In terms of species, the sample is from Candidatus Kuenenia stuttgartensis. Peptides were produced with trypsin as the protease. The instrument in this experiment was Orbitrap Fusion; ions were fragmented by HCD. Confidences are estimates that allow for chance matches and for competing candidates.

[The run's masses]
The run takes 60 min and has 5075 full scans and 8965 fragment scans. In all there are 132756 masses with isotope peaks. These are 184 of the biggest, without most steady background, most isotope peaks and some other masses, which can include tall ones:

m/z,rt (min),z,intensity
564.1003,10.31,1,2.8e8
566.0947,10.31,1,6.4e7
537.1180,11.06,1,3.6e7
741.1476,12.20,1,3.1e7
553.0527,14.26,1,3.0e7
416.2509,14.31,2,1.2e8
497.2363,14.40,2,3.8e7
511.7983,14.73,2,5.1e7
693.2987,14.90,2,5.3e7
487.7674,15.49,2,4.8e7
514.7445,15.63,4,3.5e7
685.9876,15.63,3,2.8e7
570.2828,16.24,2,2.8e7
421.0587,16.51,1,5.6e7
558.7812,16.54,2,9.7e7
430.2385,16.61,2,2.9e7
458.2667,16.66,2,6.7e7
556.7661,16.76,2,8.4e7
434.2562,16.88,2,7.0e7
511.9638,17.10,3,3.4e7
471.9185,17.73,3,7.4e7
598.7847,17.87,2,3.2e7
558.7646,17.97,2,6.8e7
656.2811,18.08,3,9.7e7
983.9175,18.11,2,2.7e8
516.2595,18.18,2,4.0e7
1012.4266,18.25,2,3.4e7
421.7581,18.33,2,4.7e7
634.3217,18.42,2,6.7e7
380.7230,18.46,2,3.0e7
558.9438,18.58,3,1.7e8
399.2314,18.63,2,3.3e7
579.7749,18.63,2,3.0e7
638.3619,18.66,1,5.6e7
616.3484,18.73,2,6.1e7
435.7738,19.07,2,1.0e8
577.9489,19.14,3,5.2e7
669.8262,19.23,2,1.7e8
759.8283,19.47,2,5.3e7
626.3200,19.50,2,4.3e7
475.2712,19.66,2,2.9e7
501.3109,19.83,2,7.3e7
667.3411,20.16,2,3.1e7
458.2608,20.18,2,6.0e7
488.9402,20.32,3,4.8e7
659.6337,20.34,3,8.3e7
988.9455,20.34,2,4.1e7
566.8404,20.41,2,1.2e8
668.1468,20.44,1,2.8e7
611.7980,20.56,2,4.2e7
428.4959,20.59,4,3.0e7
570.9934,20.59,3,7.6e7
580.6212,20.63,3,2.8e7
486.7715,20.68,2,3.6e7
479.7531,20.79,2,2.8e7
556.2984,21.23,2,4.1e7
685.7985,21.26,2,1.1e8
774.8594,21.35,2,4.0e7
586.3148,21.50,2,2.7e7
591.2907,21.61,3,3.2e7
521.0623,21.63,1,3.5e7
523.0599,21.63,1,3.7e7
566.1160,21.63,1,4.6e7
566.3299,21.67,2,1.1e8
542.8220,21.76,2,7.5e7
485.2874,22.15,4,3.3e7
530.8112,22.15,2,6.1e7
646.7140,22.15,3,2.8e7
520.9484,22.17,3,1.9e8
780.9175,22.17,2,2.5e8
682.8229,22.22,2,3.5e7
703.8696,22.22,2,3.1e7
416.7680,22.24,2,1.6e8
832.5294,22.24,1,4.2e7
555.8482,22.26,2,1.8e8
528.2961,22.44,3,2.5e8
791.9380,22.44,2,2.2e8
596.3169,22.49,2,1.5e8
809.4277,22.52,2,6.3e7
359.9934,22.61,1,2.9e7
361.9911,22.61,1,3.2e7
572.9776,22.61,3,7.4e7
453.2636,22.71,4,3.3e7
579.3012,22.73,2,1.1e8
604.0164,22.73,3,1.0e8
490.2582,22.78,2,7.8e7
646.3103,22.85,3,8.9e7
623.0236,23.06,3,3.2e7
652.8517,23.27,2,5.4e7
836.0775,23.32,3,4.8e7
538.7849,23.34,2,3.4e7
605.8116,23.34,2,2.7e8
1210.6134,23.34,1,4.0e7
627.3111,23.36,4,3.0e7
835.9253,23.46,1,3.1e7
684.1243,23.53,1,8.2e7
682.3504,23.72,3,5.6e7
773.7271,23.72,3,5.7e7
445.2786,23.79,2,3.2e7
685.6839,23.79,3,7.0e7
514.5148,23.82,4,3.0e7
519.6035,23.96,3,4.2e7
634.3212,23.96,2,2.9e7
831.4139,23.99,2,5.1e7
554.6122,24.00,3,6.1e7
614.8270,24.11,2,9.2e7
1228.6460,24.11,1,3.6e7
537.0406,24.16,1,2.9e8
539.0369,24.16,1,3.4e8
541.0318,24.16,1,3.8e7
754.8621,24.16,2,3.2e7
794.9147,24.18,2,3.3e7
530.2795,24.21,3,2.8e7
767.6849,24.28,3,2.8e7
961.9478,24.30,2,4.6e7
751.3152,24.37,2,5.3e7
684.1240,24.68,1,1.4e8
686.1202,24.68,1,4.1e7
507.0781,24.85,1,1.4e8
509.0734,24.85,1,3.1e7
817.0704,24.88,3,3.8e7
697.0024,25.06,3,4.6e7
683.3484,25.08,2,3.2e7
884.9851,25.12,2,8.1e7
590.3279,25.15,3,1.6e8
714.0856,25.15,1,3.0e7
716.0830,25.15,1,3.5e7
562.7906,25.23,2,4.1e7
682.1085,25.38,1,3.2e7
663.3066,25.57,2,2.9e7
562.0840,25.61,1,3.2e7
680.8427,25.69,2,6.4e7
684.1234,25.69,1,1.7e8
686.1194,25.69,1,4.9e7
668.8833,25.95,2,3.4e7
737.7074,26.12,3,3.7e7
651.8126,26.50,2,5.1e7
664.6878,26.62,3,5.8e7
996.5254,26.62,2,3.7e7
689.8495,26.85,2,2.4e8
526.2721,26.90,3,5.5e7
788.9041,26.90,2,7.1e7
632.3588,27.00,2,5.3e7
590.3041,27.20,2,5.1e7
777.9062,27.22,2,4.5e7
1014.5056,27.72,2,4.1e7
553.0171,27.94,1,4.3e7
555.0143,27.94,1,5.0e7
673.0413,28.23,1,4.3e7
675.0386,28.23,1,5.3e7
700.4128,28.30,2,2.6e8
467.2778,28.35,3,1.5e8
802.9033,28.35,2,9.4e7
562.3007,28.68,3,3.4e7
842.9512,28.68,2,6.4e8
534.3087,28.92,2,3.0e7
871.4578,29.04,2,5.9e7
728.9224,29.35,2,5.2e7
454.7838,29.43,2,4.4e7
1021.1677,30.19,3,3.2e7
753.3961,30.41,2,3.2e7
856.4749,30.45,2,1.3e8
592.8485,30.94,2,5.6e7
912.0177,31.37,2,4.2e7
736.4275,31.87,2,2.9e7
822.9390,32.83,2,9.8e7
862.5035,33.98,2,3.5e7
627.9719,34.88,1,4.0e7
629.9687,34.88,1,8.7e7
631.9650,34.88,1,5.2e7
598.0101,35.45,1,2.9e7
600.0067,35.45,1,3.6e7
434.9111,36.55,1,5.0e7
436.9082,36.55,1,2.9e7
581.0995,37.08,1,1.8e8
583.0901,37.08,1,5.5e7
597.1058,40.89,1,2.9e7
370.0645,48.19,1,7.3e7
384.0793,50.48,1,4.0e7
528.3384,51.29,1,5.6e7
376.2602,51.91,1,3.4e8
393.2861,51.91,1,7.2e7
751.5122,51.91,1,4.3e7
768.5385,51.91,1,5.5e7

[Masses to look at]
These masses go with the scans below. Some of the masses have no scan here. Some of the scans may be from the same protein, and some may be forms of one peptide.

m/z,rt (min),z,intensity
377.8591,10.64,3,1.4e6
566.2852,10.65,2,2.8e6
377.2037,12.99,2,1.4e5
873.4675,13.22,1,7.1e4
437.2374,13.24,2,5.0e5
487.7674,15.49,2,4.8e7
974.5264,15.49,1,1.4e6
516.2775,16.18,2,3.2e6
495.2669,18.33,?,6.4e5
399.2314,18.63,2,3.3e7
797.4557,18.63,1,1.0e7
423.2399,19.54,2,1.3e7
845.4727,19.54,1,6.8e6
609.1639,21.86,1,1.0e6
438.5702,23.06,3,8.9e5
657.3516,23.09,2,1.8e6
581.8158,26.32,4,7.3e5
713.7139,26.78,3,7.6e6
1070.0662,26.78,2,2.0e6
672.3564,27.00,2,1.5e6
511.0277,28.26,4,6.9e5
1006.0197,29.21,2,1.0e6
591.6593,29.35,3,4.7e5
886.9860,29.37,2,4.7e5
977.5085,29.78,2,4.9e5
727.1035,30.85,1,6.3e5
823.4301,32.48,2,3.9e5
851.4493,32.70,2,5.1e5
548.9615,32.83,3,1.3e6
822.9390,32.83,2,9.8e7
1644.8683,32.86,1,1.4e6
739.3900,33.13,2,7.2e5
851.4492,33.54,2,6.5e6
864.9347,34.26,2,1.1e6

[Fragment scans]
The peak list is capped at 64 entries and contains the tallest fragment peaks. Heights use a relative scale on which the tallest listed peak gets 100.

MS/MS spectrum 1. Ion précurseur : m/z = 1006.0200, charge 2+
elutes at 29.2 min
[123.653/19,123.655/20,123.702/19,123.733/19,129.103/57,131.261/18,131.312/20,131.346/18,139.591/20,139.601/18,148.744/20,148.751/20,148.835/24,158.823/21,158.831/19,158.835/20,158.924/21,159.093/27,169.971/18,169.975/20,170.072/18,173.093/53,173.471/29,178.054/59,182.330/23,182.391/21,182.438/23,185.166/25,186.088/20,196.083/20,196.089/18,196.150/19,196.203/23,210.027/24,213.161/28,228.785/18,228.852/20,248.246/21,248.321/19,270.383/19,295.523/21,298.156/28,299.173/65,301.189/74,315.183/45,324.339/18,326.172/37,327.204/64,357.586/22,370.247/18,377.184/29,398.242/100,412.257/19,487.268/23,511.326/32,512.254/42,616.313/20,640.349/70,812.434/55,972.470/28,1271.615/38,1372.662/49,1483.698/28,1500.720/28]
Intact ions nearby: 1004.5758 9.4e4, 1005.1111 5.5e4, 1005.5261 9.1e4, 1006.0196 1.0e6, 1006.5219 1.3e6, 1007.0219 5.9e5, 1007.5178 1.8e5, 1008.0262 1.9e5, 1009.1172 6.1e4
Annotated peaks: immonium W at 159.093; y2 at 173.093; a2 at 185.166; b2 at 213.161; int LNA at 299.173; y3 at 301.189; int PVE at 326.172; b3 at 327.204; a4 at 370.247; b4 at 398.242; int LNAL at 412.257; y4 at 487.268; b5 at 511.326; int PVEW at 512.254; y5 at 616.313; int PVEWK at 640.349; y7 at 812.434; y8 at 972.470; y11 at 1271.615; y12 at 1372.662; y13-NH3 at 1483.698; y13 at 1500.720
Peptide: VLNALQTGELC[Carbamidomethyl]PVEWKPG (confidence 99%)

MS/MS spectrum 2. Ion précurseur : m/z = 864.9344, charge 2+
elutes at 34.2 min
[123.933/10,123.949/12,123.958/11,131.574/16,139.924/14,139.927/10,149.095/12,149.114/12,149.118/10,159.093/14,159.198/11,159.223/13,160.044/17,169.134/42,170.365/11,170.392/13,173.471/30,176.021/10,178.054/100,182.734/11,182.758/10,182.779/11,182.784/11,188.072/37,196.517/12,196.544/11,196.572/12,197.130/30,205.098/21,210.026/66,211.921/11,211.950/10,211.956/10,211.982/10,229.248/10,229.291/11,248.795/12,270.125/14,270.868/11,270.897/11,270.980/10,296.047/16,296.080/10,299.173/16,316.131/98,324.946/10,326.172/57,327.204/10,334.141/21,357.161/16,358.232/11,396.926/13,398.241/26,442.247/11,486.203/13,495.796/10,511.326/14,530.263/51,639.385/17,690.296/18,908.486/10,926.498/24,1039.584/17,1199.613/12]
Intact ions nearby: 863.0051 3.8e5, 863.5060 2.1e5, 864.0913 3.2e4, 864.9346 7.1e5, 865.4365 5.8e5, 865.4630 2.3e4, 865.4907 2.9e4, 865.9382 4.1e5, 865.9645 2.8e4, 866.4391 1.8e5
Against scan 1, the neutral mass is about 282.17 Da lighter. Recurring here: that scan's b3, b4 and b5. Moved by the same mass: scan 1's y4 to 205.098 (y1 here), y5 to 334.141 (y2 here), y7 to 530.263 (y4 here), y8 to 690.296 (y5 here).
Annotated peaks: immonium W at 159.093; y1 at 205.098; int LNA at 299.173; y2-H2O at 316.131; int PVE at 326.172; b3 at 327.204; y2 at 334.141; int C[Carbamidomethyl]PV at 357.161; b4 at 398.241; int C[Carbamidomethyl]PVE at 486.203; b5 at 511.326; y4 at 530.263; b6 at 639.385; y5 at 690.296; b9-H2O at 908.486; b9 at 926.498; b10 at 1039.584; b11 at 1199.613
Peptide: VLNALQTGELC[Carbamidomethyl]PVEW (confidence 99%)

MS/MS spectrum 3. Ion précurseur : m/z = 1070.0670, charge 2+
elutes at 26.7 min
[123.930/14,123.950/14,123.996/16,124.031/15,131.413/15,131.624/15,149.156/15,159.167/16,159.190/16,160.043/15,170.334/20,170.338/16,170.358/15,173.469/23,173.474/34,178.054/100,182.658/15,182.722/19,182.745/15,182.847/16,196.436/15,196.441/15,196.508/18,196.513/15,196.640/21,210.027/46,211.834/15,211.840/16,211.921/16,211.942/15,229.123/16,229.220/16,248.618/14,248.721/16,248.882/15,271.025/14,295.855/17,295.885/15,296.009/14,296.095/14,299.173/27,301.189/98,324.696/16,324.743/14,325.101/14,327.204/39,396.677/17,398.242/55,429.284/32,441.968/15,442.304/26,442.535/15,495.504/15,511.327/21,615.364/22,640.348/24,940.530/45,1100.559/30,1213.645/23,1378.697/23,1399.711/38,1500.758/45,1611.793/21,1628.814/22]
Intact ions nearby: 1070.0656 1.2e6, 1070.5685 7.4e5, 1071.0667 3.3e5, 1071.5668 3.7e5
Compared with scan 1, this peptide measures about 128.09 Da heavier. Recurring here: that scan's b3, b4 and b5. Shifted by that mass: that scan's y2 to 301.189 (y3 here), y3 to 429.284 (y4 here), y4 to 615.364 (y5 here), y7 to 940.530 (y8 here), y8 to 1100.559 (y9 here).
Annotated peaks: int LNA at 299.173; y3 at 301.189; b3 at 327.204; b4 at 398.242; y4 at 429.284; b5 at 511.327; y5 at 615.364; int PVEWK at 640.348; y8 at 940.530; y9 at 1100.559; y10 at 1213.645; y12 at 1399.711; y13 at 1500.758; y14-NH3 at 1611.793; y14 at 1628.814
Peptide: VLNALQTGELC[Carbamidomethyl]PVEWKPGK (confidence 99%)

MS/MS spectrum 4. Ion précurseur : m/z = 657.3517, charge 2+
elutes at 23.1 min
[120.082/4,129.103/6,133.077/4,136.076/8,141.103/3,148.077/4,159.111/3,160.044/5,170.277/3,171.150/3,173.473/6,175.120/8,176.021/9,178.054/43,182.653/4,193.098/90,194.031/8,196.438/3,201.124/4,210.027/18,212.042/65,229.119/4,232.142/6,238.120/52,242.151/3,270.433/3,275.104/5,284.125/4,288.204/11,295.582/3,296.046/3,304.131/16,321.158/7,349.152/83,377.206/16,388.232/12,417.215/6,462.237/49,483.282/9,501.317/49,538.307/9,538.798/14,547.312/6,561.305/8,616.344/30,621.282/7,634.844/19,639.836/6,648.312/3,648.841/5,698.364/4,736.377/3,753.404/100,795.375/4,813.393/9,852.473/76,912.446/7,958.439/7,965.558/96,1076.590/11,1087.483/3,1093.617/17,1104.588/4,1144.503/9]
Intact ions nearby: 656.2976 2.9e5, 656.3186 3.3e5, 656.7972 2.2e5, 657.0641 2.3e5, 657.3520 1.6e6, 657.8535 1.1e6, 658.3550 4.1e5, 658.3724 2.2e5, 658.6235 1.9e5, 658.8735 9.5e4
Annotated peaks: immonium Y at 136.076; y1 at 175.120; a1 at 193.098; int DL-CO at 201.124; int DL at 229.119; y2 at 232.142; int QL at 242.151; a2 at 321.158; b2 at 349.152; y7(2+) at 377.206; y4 at 388.232; b3 at 462.237; y9(2+) at 483.282; y5 at 501.317; y10-H2O(2+) at 538.307; y10-NH3(2+) at 538.798; y10(2+) at 547.312; b4 at 561.305; y6 at 616.344; parent-NH3(2+) at 648.841; b5 at 698.364; y7-NH3 at 736.377; y7 at 753.404; b6-H2O at 795.375; b6 at 813.393; y8 at 852.473; y9 at 965.558; y10-NH3 at 1076.590; y10 at 1093.617
Peptide: [Carbamidomethyl]-YQLVHDLGVGR (confidence 90%)

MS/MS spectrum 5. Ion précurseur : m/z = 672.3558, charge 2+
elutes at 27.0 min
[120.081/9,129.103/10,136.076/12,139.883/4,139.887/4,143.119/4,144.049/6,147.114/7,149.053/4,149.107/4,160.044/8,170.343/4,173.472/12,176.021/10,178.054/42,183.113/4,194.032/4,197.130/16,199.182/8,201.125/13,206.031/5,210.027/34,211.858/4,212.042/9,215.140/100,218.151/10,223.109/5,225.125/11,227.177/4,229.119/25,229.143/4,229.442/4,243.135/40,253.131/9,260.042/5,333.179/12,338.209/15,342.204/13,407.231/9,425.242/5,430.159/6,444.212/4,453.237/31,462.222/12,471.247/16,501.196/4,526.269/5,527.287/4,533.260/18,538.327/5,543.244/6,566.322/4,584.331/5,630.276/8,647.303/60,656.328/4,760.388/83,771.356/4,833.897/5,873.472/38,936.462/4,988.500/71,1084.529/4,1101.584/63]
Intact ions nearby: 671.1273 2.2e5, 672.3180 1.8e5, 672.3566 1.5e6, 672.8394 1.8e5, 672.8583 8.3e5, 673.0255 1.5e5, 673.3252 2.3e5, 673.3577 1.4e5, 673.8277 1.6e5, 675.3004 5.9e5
Annotated peaks: y1-H2O at 129.103; y1 at 147.114; int IL-CO at 199.182; y2-NH3 at 201.125; a2 at 215.140; y2 at 218.151; b2-H2O at 225.125; int IL at 227.177; int LD at 229.119; b2 at 243.135; y3 at 333.179; b3-H2O at 338.209; int ILD at 342.204; int NAED at 430.159; y4-H2O at 444.212; b4-H2O at 453.237; y4 at 462.222; b4 at 471.247; y5 at 533.260; b5-H2O at 566.322; b5 at 584.331; y6-NH3 at 630.276; y6 at 647.303; y7 at 760.388; y8 at 873.472; y9 at 988.500; y10 at 1101.584
Peptide: EILDIINAEDAK (confidence 99%)

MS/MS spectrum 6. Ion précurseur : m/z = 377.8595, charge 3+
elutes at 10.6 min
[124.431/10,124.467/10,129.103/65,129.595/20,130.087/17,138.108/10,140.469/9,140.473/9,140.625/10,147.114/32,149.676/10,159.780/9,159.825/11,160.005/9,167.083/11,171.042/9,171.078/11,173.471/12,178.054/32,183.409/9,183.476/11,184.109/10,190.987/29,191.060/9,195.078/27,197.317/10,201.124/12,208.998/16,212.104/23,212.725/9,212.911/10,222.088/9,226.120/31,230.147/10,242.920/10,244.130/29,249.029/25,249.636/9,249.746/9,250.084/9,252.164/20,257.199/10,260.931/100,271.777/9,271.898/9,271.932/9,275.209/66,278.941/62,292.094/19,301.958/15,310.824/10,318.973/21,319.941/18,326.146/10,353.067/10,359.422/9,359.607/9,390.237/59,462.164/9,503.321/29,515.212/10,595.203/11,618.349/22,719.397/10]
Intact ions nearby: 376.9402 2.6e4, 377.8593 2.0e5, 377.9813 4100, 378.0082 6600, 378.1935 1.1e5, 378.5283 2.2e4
Annotated peaks: y1-H2O at 129.103; y2-NH3(2+) at 129.595; y1-NH3 at 130.087; y2(2+) at 138.108; y1 at 147.114; a2 at 184.109; b2-NH3 at 195.078; b2 at 212.104; y4(2+) at 252.164; y2-H2O at 257.199; y2 at 275.209; b3 at 326.146; y3 at 390.237; y4 at 503.321; int PNSTD at 515.212; y5 at 618.349; y6 at 719.397
Peptide: NPNSTDIDKK (confidence 99%)

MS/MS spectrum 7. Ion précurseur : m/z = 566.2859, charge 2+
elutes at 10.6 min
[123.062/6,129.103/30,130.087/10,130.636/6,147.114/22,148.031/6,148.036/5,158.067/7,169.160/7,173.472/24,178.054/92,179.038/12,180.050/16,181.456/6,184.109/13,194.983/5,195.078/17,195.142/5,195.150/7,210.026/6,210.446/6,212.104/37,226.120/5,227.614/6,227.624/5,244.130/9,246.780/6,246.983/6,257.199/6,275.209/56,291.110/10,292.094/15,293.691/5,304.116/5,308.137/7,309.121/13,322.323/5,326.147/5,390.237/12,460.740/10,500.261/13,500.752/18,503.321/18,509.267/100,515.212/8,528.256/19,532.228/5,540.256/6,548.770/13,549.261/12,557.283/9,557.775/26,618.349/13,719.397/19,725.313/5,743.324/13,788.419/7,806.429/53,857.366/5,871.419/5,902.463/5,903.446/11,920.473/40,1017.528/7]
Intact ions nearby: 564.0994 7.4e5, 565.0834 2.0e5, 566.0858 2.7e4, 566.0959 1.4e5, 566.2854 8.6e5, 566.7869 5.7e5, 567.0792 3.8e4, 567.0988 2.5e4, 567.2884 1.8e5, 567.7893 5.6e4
Same neutral mass as scan 6, in a different charge state and at about the same time. Recurring here: scan 6's b2, b3, y1, y2, y3, y4, y5 and y6.
Annotated peaks: y1-H2O at 129.103; y1-NH3 at 130.087; y1 at 147.114; a2 at 184.109; b2-NH3 at 195.078; b2 at 212.104; int DK at 244.130; y2-H2O at 257.199; y2 at 275.209; int STD at 304.116; b3-H2O at 308.137; b3-NH3 at 309.121; b3 at 326.147; y3 at 390.237; y8(2+) at 460.740; y9-H2O(2+) at 500.261; y9-NH3(2+) at 500.752; y4 at 503.321; y9(2+) at 509.267; int PNSTD at 515.212; parent-H2O(2+) at 557.283; parent-NH3(2+) at 557.775; y5 at 618.349; y6 at 719.397; b7-NH3 at 725.313; y7-H2O at 788.419; y7 at 806.429; b8 at 857.366; y8-H2O at 902.463; y8-NH3 at 903.446; y8 at 920.473; y9 at 1017.528
Peptide: NPNSTDIDKK (confidence 99%)

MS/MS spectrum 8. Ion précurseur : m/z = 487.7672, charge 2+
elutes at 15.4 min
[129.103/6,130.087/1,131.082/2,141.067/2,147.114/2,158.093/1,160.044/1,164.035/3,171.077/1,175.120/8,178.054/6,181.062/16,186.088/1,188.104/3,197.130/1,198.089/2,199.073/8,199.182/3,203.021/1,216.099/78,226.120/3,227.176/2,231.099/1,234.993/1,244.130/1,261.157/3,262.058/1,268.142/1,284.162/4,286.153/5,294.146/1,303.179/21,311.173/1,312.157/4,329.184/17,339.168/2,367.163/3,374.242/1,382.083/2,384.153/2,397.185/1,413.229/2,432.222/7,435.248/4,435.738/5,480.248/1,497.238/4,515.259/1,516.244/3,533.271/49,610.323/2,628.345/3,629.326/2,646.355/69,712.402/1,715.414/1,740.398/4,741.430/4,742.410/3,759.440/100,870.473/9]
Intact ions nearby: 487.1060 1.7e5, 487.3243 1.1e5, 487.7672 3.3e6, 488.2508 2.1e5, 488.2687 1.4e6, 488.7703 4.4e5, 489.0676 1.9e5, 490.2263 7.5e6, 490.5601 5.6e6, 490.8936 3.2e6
Annotated peaks: y1-NH3 at 158.093; y1 at 175.120; a2 at 188.104; b2-H2O at 198.089; b2-NH3 at 199.073; int LL-CO at 199.182; b2 at 216.099; int LL at 227.176; int TE at 231.099; y2-NH3 at 286.153; y2 at 303.179; b3-H2O at 311.173; b3-NH3 at 312.157; b3 at 329.184; y3 at 432.222; y7-H2O(2+) at 435.248; y7-NH3(2+) at 435.738; y4-H2O at 515.259; y4-NH3 at 516.244; y4 at 533.271; y5-H2O at 628.345; y5-NH3 at 629.326; y5 at 646.355; y6-H2O at 741.430; y6-NH3 at 742.410; y6 at 759.440; y7-NH3 at 870.473
Peptide: SQLLTEQR (confidence 99%)

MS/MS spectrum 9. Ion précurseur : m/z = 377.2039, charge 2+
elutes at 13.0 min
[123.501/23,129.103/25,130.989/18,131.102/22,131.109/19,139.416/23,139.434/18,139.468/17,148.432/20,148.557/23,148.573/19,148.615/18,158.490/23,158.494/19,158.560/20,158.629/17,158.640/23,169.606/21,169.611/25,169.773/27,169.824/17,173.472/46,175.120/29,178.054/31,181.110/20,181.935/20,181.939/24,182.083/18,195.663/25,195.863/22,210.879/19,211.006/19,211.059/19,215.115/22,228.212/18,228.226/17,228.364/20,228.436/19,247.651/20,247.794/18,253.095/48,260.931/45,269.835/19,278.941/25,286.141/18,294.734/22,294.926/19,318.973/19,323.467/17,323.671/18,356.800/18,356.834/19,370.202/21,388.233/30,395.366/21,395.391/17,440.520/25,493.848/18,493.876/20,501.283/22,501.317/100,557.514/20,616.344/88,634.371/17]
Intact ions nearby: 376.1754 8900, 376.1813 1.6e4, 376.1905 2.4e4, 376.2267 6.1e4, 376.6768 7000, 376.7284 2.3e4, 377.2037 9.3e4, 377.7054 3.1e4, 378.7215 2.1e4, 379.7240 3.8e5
Relative to scan 4, the neutral mass is about 560.30 Da lighter. Shared peaks include scan 4's y1, y4, y5 and y6. Moved by the same mass: that scan's b6 to 253.095 (b2 here).
Annotated peaks: y1 at 175.120; y2-NH3 at 215.115; b2 at 253.095; int DLG at 286.141; y4 at 388.233; y5 at 501.317; y6 at 616.344
Peptide: HDLGVGR (confidence 95%)

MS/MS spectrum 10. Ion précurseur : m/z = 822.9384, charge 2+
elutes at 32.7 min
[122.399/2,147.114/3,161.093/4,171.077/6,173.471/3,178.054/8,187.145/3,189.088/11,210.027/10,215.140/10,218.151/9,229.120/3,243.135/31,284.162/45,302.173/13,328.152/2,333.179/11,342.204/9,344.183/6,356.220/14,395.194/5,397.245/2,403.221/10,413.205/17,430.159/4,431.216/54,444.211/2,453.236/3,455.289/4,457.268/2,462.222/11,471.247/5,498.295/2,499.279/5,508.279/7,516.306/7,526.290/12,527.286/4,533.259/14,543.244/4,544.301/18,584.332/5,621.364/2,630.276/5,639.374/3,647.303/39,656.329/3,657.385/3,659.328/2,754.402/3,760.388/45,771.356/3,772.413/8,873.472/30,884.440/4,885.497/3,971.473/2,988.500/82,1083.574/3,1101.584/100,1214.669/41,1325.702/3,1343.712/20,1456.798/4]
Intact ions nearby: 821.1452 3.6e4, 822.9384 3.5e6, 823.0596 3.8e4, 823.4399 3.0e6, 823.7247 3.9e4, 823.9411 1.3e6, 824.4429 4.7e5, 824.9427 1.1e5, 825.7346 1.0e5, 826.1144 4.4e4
Relative to scan 5, the neutral mass is about 301.17 Da heavier. Recurring here: that scan's y3, y4, y5, y6, y7, y8, y9 and y10. Shifted by that mass: scan 5's b2 to 544.301 (b5 here), b4 to 772.413 (b7 here), b5 to 885.497 (b8 here).
Annotated peaks: y1 at 147.114; a2 at 161.093; b2-H2O at 171.077; int TL-CO at 187.145; b2 at 189.088; int TL at 215.140; y2 at 218.151; int LD at 229.120; int LE at 243.135; b3-H2O at 284.162; b3 at 302.173; y3 at 333.179; int ILD at 342.204; int TLE at 344.183; int LEI at 356.220; a4 at 403.221; b4-H2O at 413.205; int NAED at 430.159; b4 at 431.216; y4-H2O at 444.211; int ILDI at 455.289; int TLEI at 457.268; y4 at 462.222; int EILD at 471.247; a5 at 516.306; b5-H2O at 526.290; y5 at 533.259; b5 at 544.301; y6-NH3 at 630.276; b6-H2O at 639.374; y6 at 647.303; b6 at 657.385; b7-H2O at 754.402; y7 at 760.388; b7 at 772.413; y8 at 873.472; b8 at 885.497; y9-NH3 at 971.473; y9 at 988.500; y10-H2O at 1083.574; y10 at 1101.584; y11 at 1214.669; y12-H2O at 1325.702; y12 at 1343.712; y13 at 1456.798
Peptide: STLEILDIINAEDAK (confidence 99%)

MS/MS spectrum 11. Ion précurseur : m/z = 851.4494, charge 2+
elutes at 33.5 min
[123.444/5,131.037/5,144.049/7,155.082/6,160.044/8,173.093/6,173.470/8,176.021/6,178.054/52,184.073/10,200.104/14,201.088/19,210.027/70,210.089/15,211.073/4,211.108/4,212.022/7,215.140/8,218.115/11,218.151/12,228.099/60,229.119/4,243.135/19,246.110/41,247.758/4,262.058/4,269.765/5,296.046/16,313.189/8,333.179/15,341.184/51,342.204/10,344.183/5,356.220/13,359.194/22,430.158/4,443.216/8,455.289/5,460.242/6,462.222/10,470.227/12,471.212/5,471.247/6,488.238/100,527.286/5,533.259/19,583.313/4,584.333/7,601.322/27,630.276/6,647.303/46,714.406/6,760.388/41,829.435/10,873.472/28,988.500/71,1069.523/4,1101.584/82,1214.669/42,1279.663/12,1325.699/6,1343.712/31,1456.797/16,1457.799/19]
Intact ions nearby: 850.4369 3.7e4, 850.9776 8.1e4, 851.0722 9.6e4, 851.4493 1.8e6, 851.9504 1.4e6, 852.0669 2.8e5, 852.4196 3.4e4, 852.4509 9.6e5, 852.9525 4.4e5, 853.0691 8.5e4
Annotated peaks: int AE-CO at 173.093; int AE at 201.088; int TL at 215.140; a2 at 218.115; y2 at 218.151; b2-H2O at 228.099; int LD at 229.119; int LE at 243.135; b2 at 246.110; y3 at 333.179; b3-H2O at 341.184; int ILD at 342.204; int TLE at 344.183; int LEI at 356.220; b3 at 359.194; int NAED at 430.158; int ILDI at 455.289; a4 at 460.242; y4 at 462.222; b4-H2O at 470.227; int EILD at 471.247; b4 at 488.238; y5 at 533.259; b5-H2O at 583.313; b5 at 601.322; y6-NH3 at 630.276; y6 at 647.303; b6 at 714.406; y7 at 760.388; b7 at 829.435; y8 at 873.472; y9 at 988.500; y10 at 1101.584; y11 at 1214.669; y12-H2O at 1325.699; y12 at 1343.712; y13 at 1456.797; y13 isotope at 1457.799
Peptide: [Carbamidomethyl]-STLEILDIINAEDAK (confidence 45%); other (confidence 55%)

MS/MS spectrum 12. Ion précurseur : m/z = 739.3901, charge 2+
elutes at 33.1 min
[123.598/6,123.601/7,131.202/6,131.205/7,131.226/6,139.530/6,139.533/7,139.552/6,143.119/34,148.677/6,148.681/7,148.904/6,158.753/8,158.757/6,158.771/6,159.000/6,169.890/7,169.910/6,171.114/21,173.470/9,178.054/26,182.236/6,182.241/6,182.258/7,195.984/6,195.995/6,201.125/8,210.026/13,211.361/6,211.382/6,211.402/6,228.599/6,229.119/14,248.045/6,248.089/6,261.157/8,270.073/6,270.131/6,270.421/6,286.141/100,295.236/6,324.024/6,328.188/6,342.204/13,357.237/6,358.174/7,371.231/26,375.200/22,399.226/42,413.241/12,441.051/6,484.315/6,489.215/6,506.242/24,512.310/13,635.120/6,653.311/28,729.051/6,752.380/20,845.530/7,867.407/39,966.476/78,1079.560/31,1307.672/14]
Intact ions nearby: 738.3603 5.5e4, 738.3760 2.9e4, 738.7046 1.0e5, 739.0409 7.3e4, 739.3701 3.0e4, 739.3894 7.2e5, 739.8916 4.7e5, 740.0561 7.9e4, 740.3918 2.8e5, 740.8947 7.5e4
Annotated peaks: a2 at 143.119; b2 at 171.114; int DL-CO at 201.125; int DL at 229.119; y2 at 261.157; b3 at 286.141; int VDL at 328.188; int DLI at 342.204; y3-NH3 at 358.174; a4 at 371.231; y3 at 375.200; b4 at 399.226; a5 at 484.315; y4-NH3 at 489.215; y4 at 506.242; b5 at 512.310; y5 at 653.311; y6 at 752.380; y7 at 867.407; y8 at 966.476; y9 at 1079.560; y11 at 1307.672
Peptide: AVDLIVDVFMNNK (confidence 99%)

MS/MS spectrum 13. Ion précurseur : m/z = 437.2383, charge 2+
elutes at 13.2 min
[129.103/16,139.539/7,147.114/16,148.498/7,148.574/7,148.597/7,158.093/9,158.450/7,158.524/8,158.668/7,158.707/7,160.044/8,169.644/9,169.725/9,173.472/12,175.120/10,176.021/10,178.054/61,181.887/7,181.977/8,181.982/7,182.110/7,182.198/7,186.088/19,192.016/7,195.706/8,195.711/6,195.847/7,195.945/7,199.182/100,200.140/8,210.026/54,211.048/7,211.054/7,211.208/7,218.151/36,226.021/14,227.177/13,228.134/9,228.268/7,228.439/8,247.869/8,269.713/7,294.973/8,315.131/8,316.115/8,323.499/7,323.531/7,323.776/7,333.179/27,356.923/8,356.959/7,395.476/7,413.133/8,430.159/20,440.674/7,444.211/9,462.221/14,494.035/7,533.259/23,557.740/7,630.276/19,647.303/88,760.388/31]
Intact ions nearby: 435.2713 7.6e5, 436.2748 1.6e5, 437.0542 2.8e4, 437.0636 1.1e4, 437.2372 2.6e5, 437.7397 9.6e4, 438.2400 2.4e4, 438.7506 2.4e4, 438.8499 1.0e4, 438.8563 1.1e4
Compared with scan 5, this peptide measures about 470.24 Da lighter. Recurring here: that scan's y1, y2, y3, y4, y5, y6 and y7.
Annotated peaks: y1-H2O at 129.103; y1 at 147.114; int NA-CO at 158.093; int NA at 186.088; a2 at 199.182; y2-H2O at 200.140; y2 at 218.151; b2 at 227.177; int IN at 228.134; int NAE at 315.131; int AED at 316.115; y3 at 333.179; int NAED at 430.159; y4-H2O at 444.211; y4 at 462.221; y5 at 533.259; y6-NH3 at 630.276; y6 at 647.303; y7 at 760.388
Peptide: IINAEDAK (confidence 99%)

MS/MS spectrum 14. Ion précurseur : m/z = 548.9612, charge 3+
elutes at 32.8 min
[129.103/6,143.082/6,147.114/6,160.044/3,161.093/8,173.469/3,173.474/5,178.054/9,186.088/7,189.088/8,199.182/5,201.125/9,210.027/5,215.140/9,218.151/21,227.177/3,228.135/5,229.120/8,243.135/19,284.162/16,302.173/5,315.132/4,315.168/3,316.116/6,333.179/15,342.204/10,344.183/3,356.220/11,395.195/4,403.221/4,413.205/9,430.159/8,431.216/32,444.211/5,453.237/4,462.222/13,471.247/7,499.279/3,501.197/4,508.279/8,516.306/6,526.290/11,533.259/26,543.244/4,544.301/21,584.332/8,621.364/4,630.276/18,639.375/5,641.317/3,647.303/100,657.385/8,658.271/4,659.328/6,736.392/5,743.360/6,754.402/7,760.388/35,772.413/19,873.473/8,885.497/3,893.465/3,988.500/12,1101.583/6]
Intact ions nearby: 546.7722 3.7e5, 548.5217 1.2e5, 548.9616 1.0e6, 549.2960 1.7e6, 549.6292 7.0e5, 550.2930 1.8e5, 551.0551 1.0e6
Same neutral mass as scan 10, in a different charge state and at about the same time. Shared peaks include scan 10's y3, y4, y5, y6, y7, y8, y9 and y10.
Annotated peaks: y1-H2O at 129.103; y1 at 147.114; a2 at 161.093; int NA at 186.088; b2 at 189.088; int IL-CO at 199.182; y2-NH3 at 201.125; int TL at 215.140; y2 at 218.151; int IL at 227.177; int IN at 228.135; int LD at 229.120; int LE at 243.135; b3-H2O at 284.162; b3 at 302.173; int NAE at 315.132; y3-H2O at 315.168; int AED at 316.116; y3 at 333.179; int ILD at 342.204; int TLE at 344.183; int LEI at 356.220; a4 at 403.221; b4-H2O at 413.205; int NAED at 430.159; b4 at 431.216; y4-H2O at 444.211; y4 at 462.222; int EILD at 471.247; a5 at 516.306; b5-H2O at 526.290; y5 at 533.259; b5 at 544.301; y6-NH3 at 630.276; b6-H2O at 639.375; y6 at 647.303; b6 at 657.385; y7-NH3 at 743.360; b7-H2O at 754.402; y7 at 760.388; b7 at 772.413; y8 at 873.473; b8 at 885.497; y9 at 988.500; y10 at 1101.583
Peptide: STLEILDIINAEDAK (confidence 99%)

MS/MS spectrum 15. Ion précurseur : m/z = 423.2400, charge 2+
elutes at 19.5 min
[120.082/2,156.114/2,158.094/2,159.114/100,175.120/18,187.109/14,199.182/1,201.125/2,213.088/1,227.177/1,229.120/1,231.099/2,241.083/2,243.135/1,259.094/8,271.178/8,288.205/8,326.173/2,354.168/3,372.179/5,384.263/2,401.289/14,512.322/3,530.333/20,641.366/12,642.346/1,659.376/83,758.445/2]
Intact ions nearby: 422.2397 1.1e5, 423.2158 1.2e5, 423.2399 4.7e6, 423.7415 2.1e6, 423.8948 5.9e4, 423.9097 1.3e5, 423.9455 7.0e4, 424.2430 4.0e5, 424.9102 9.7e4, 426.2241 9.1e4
Annotated peaks: y1-NH3 at 158.094; a2 at 159.114; y1 at 175.120; b2 at 187.109; int IL-CO at 199.182; int VE-CO at 201.125; int IL at 227.177; int VE at 229.120; int EE-CO at 231.099; int EE-H2O at 241.083; int EI at 243.135; int EE at 259.094; y2-NH3 at 271.178; y2 at 288.205; int EEI-H2O at 354.168; int EEI at 372.179; y3-NH3 at 384.263; y3 at 401.289; y4-H2O at 512.322; y4 at 530.333; y5-H2O at 641.366; y5-NH3 at 642.346; y5 at 659.376; y6 at 758.445
Peptide: SVEEILR (confidence 99%)

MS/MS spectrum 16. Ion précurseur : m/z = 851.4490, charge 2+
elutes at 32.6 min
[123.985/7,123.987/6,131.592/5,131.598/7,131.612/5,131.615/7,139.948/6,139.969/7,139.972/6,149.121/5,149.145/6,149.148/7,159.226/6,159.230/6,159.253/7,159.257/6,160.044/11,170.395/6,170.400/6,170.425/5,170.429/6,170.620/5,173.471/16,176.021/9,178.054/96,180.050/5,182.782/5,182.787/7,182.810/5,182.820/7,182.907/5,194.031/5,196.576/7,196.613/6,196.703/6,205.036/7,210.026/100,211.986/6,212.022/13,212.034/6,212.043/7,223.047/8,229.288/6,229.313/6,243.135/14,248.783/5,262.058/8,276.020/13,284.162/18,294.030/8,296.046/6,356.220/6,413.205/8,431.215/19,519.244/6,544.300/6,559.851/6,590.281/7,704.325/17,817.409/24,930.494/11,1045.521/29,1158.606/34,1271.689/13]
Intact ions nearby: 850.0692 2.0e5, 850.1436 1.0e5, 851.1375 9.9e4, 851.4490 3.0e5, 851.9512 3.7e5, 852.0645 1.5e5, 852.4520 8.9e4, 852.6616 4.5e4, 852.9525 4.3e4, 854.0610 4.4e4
Annotated peaks: b3-H2O at 284.162; int LEI at 356.220; b4-H2O at 413.205; b4 at 431.215; y4 at 519.244; b5 at 544.300; y5 at 590.281; y6 at 704.325; y7 at 817.409; y8 at 930.494; y9 at 1045.521; y10 at 1158.606; y11 at 1271.689
Peptide: STLEILDIINAED[Carbamidomethyl]AK (confidence 40%); STLEILDIINAE[Carbamidomethyl]DAK (confidence 30%); other (confidence 30%)
Same sequence; the site is what is uncertain.

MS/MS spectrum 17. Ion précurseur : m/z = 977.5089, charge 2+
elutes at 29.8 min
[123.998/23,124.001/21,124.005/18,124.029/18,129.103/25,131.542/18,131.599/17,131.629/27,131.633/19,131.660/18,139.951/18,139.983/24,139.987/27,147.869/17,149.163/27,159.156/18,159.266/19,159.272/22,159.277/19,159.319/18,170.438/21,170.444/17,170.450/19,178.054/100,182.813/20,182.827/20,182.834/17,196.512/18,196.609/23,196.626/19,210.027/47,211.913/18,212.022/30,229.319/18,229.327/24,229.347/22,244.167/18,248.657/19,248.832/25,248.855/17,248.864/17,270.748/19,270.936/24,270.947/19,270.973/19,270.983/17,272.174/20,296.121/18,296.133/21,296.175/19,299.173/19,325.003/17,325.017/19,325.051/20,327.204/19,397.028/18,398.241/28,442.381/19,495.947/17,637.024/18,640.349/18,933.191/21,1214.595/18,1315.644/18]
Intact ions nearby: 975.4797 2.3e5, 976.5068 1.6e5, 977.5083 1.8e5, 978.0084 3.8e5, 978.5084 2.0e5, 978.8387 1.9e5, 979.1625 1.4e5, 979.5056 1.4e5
Against scan 1, the neutral mass is about 57.02 Da lighter. The peaks in common include scan 1's b3 and b4. Moved by the same mass: that scan's y3 to 244.167 (y2 here), y11 to 1214.595 (y10 here), y12 to 1315.644 (y11 here).
Annotated peaks: y2 at 244.167; b3 at 327.204; b4 at 398.241; y5-H2O at 640.349; y10 at 1214.595; y11 at 1315.644
Peptide: VLNALQTGELC[Carbamidomethyl]PVEWKP (confidence 80%); other (confidence 20%)

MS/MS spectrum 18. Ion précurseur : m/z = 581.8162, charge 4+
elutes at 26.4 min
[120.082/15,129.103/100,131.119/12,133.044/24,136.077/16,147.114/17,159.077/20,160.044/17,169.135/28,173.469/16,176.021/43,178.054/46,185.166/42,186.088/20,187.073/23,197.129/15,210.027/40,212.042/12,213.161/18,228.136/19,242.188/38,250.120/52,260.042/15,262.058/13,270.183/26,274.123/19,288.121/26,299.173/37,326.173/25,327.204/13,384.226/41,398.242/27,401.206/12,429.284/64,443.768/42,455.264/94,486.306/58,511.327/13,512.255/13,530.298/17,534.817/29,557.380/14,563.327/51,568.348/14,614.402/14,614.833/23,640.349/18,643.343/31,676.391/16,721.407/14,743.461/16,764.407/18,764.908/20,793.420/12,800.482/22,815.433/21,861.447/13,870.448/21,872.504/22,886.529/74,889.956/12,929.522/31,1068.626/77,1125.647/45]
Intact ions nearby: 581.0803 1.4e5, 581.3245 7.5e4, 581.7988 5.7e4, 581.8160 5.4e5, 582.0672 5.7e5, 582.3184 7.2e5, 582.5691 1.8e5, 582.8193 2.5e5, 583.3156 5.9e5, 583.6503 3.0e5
Annotated peaks: a1 at 129.103; immonium C(cam) at 133.044; y1 at 147.114; a2 at 242.188; b2 at 270.183; int TGE at 288.121; int LNA at 299.173; int PVE at 326.173; b3 at 384.226; int TGEL at 401.206; y4 at 429.284; b4 at 455.264; int PVEW at 512.255; y9(2+) at 534.817; y5 at 557.380; b5 at 568.348; y10(2+) at 614.833; int PVEWK at 640.349; y6 at 743.461; y13(2+) at 764.407; y13(2+) isotope at 764.908; y15-NH3(2+) at 870.448; y7 at 872.504; y9 at 1068.626
Peptide: [Carbamidomethyl]-VLNALQTGELC[Carbamidomethyl]PVEWKPGKK (confidence 70%); other (confidence 30%)

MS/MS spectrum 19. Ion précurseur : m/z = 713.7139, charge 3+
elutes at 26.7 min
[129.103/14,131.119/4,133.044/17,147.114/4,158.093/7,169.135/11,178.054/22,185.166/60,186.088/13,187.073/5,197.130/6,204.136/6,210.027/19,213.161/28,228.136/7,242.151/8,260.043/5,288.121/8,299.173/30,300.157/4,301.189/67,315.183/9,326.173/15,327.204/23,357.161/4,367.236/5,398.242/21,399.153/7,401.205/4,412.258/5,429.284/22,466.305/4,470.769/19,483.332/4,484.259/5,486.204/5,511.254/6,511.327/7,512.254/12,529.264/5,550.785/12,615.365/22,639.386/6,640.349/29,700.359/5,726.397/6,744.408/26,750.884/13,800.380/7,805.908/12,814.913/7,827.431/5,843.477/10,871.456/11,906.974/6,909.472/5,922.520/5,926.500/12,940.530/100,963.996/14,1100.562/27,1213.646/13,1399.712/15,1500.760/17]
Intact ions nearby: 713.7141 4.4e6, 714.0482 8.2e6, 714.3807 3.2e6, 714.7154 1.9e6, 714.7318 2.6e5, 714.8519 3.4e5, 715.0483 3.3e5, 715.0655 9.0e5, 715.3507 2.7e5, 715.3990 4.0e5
The same neutral mass as scan 3, at another charge and at about the same time. Recurring here: that scan's y3, y4, y5, y8, y9, y10, y12 and y13.
Annotated peaks: y1-H2O at 129.103; immonium C(cam) at 133.044; y1 at 147.114; int NA-CO at 158.093; int PV-CO at 169.135; a2 at 185.166; int NA at 186.088; int GE at 187.073; int PV at 197.130; y2 at 204.136; b2 at 213.161; int LN at 228.136; int LQ at 242.151; int TGE at 288.121; int LNA at 299.173; int GEL at 300.157; y3 at 301.189; int WK at 315.183; int PVE at 326.173; b3 at 327.204; int C[Carbamidomethyl]PV at 357.161; b4 at 398.242; int TGEL at 401.205; y4-NH3 at 412.258; y4 at 429.284; y8(2+) at 470.769; a5 at 483.332; int C[Carbamidomethyl]PVE at 486.204; b5 at 511.327; int PVEW at 512.254; y9(2+) at 550.785; y5 at 615.365; b6 at 639.386; int PVEWK at 640.349; y12(2+) at 700.359; y6-H2O at 726.397; y6 at 744.408; y13(2+) at 750.884; y14-H2O(2+) at 805.908; y14(2+) at 814.913; y7 at 843.477; y15(2+) at 871.456; y16(2+) at 906.974; b9-NH3 at 909.472; y8-H2O at 922.520; b9 at 926.500; y8 at 940.530; y17(2+) at 963.996; y9 at 1100.562; y10 at 1213.646; y12 at 1399.712; y13 at 1500.760
Peptide: VLNALQTGELC[Carbamidomethyl]PVEWKPGK (confidence 99%)

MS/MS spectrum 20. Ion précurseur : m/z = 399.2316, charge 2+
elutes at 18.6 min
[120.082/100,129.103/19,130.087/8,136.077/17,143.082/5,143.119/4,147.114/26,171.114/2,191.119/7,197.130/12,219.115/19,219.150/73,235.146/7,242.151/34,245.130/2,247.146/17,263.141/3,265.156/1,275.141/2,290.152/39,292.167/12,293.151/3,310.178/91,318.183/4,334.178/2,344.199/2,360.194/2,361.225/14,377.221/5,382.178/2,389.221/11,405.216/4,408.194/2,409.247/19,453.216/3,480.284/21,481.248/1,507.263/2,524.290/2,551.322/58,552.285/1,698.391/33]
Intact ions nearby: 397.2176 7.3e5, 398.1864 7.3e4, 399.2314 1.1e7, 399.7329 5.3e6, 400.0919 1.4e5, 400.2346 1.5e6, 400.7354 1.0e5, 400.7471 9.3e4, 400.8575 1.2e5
Annotated peaks: immonium F at 120.082; y1-H2O at 129.103; y1-NH3 at 130.087; immonium Y at 136.077; int AA at 143.082; int AV-CO at 143.119; y1 at 147.114; int AV at 171.114; int FA-CO at 191.119; int FA at 219.115; a2 at 219.150; int VY-CO at 235.146; int AAV at 242.151; b2 at 247.146; int VY at 263.141; int FAA at 290.152; y2-H2O at 292.167; y2-NH3 at 293.151; y2 at 310.178; b3 at 318.183; int AVY at 334.178; a4 at 361.225; b4 at 389.221; int AAVY at 405.216; y3 at 409.247; y4 at 480.284; y5 at 551.322; y6 at 698.391
Peptide: VFAAVYK (confidence 99%)

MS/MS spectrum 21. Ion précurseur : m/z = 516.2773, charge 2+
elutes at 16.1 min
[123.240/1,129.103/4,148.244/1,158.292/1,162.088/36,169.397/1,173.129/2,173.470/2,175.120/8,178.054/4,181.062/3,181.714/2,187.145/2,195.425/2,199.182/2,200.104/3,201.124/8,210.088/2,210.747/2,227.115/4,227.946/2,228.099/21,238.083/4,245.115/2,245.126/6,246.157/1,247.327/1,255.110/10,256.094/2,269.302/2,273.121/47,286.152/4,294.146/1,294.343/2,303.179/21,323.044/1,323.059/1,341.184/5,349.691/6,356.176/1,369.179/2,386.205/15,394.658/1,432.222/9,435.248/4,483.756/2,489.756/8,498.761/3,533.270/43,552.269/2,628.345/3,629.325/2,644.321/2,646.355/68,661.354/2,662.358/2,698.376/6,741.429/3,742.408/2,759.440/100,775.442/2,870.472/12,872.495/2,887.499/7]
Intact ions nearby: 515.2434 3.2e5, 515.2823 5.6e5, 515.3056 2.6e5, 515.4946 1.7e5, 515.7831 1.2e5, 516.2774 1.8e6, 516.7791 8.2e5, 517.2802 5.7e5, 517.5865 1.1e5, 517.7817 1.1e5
Relative to scan 8, this peptide measures about 57.02 Da heavier. Shared peaks include scan 8's y1, y2, y3, y4, y5 and y6. Shifted by that mass: that scan's b2 to 273.121, b3 to 386.205.
Annotated peaks: y1 at 175.120; a2 at 245.126; b2-H2O at 255.110; b2-NH3 at 256.094; b2 at 273.121; y2-NH3 at 286.152; y2 at 303.179; b3-NH3 at 369.179; b3 at 386.205; y3 at 432.222; y7-H2O(2+) at 435.248; y4 at 533.270; y5-H2O at 628.345; y5-NH3 at 629.325; y5 at 646.355; y6-H2O at 741.429; y6-NH3 at 742.408; y6 at 759.440; y7-NH3 at 870.472; y7 at 887.499
Peptide: [Carbamidomethyl]-SQLLTEQR (confidence 80%); other (confidence 20%)

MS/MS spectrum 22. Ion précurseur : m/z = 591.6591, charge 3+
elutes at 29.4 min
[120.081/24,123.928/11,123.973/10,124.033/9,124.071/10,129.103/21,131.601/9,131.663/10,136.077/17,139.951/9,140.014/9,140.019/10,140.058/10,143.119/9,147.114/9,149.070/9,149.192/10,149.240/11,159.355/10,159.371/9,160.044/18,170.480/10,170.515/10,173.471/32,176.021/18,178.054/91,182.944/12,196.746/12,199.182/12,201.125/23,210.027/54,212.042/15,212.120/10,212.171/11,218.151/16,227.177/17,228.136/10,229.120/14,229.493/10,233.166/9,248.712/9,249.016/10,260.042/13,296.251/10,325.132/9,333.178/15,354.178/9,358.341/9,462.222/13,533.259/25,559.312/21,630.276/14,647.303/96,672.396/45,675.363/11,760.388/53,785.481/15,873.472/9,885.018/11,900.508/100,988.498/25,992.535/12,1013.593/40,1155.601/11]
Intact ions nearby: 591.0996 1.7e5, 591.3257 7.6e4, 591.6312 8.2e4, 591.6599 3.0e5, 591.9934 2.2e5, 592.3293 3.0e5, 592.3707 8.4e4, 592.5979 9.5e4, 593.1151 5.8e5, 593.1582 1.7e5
Against scan 10, this peptide measures about 128.09 Da heavier. Recurring here: scan 10's y2, y3, y4, y5, y6, y7, y8 and y9. Shifted by that mass: that scan's b4 to 559.312 (b5 here), b5 to 672.396 (b6 here), b6 to 785.481 (b7 here), b7 to 900.508 (b8 here), b8 to 1013.593 (b9 here).
Annotated peaks: y1-H2O at 129.103; y1 at 147.114; int IL-CO at 199.182; y2-NH3 at 201.125; y2 at 218.151; int IL at 227.177; int IN at 228.136; int LD at 229.120; y3 at 333.178; y4 at 462.222; y5 at 533.259; b5 at 559.312; y6-NH3 at 630.276; y6 at 647.303; b6 at 672.396; y7 at 760.388; b7 at 785.481; y8 at 873.472; b8 at 900.508; y9 at 988.498; b9 at 1013.593
Peptide: KSTLEILDIINAEDAK (confidence 99%)

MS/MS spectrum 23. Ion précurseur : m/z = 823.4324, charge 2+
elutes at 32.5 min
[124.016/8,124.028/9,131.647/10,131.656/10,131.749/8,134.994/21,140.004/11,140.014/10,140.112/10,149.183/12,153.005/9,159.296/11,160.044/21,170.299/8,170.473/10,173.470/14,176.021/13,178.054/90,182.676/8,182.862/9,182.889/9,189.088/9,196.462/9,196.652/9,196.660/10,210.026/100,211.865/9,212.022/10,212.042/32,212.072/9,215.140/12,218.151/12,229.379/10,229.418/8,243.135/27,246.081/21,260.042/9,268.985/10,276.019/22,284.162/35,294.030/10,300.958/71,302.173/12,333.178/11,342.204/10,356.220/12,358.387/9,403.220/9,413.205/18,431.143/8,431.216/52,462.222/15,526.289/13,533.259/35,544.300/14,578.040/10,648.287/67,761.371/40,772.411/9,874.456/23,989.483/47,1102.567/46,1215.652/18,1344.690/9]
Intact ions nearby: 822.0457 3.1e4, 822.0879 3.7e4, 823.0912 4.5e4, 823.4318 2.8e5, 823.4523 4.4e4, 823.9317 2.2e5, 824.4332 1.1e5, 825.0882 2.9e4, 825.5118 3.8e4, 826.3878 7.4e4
Against scan 10, the neutral mass is about 0.99 Da heavier. Shared peaks include that scan's b3, b4, b5, b7, y2, y3, y4 and y5. Moved by the same mass: that scan's y6 to 648.287, y7 to 761.371, y8 to 874.456, y9 to 989.483, y10 to 1102.567.
Annotated peaks: b2 at 189.088; y2 at 218.151; b3-H2O at 284.162; b3 at 302.173; y3 at 333.178; int ILD at 342.204; int LEI at 356.220; a4 at 403.220; b4-H2O at 413.205; int N[Deamidated]AED at 431.143; b4 at 431.216; y4 at 462.222; b5-H2O at 526.289; y5 at 533.259; b5 at 544.300; y6 at 648.287; y7 at 761.371; b7 at 772.411; y8 at 874.456; y9 at 989.483; y10 at 1102.567; y11 at 1215.652; y12 at 1344.690
Peptide: STLEILDIIN[Deamidated]AEDAK (confidence 99%)

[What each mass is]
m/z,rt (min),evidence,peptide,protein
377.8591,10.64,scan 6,NPNSTDIDKK,murQ
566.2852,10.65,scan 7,NPNSTDIDKK,murQ
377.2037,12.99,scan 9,HDLGVGR,Alkyl hydroperoxide reductase C (A0A6G7GY51)
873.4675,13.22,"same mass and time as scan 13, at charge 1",IINAEDAK,murQ
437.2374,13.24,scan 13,IINAEDAK,murQ
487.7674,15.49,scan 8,SQLLTEQR,murQ
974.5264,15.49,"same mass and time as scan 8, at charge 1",SQLLTEQR,murQ
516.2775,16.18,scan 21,[Carbamidomethyl]-SQLLTEQR (uncertain),"murQ, if the peptide is right"
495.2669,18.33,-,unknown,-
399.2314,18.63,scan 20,VFAAVYK,murQ
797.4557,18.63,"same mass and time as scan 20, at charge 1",VFAAVYK,murQ
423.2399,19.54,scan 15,SVEEILR,Alkyl hydroperoxide reductase C (A0A6G7GY51)
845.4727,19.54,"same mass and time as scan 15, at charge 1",SVEEILR,Alkyl hydroperoxide reductase C (A0A6G7GY51)
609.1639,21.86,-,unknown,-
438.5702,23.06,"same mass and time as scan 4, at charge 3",[Carbamidomethyl]-YQLVHDLGVGR,Alkyl hydroperoxide reductase C (A0A6G7GY51)
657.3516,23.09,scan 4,[Carbamidomethyl]-YQLVHDLGVGR,Alkyl hydroperoxide reductase C (A0A6G7GY51)
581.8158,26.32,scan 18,[Carbamidomethyl]-VLNALQTGELC[Carbamidomethyl]PVEWKPGKK (uncertain),"Alkyl hydroperoxide reductase C (A0A6G7GY51), if the peptide is right"
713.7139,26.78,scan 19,VLNALQTGELC[Carbamidomethyl]PVEWKPGK,Alkyl hydroperoxide reductase C (A0A6G7GY51)
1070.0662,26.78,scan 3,VLNALQTGELC[Carbamidomethyl]PVEWKPGK,Alkyl hydroperoxide reductase C (A0A6G7GY51)
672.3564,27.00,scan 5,EILDIINAEDAK,murQ
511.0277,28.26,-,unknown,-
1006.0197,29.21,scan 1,VLNALQTGELC[Carbamidomethyl]PVEWKPG,Alkyl hydroperoxide reductase C (A0A6G7GY51)
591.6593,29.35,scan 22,KSTLEILDIINAEDAK,murQ
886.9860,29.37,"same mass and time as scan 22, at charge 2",KSTLEILDIINAEDAK,murQ
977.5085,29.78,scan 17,VLNALQTGELC[Carbamidomethyl]PVEWKP (uncertain),"Alkyl hydroperoxide reductase C (A0A6G7GY51), if the peptide is right"
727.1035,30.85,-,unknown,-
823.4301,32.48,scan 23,STLEILDIIN[Deamidated]AEDAK,murQ
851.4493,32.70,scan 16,STLEILDIINAED[Carbamidomethyl]AK (only a guess),"murQ, if the peptide is right"
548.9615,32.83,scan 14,STLEILDIINAEDAK,murQ
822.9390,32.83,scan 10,STLEILDIINAEDAK,murQ
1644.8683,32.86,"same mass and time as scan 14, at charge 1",STLEILDIINAEDAK,murQ
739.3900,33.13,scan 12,AVDLIVDVFMNNK,murQ
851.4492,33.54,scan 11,[Carbamidomethyl]-STLEILDIINAEDAK (only a guess),"murQ, if the peptide is right"
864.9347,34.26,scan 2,VLNALQTGELC[Carbamidomethyl]PVEW,Alkyl hydroperoxide reductase C (A0A6G7GY51)

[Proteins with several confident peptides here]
- Scans 1, 2, 3, 4, 9, 15 and 19: 6 peptides of Alkyl hydroperoxide reductase C (KsCSTR_48660, A0A6G7GY51, Kuenenia stuttgartiensis). These scans cover residues 131-167 of its 173 residues. Scans 17 and 18 may belong here too.
- Scans 5, 6, 7, 8, 10, 12, 13, 14, 20, 22 and 23: 8 peptides of N-acetylmuramic acid 6-phosphate etherase (murQ, Q1Q604, Kuenenia stuttgartiensis). These scans cover residues 19-58 and 66-78 of its 313 residues. Scans 11, 16 and 21 may belong here too.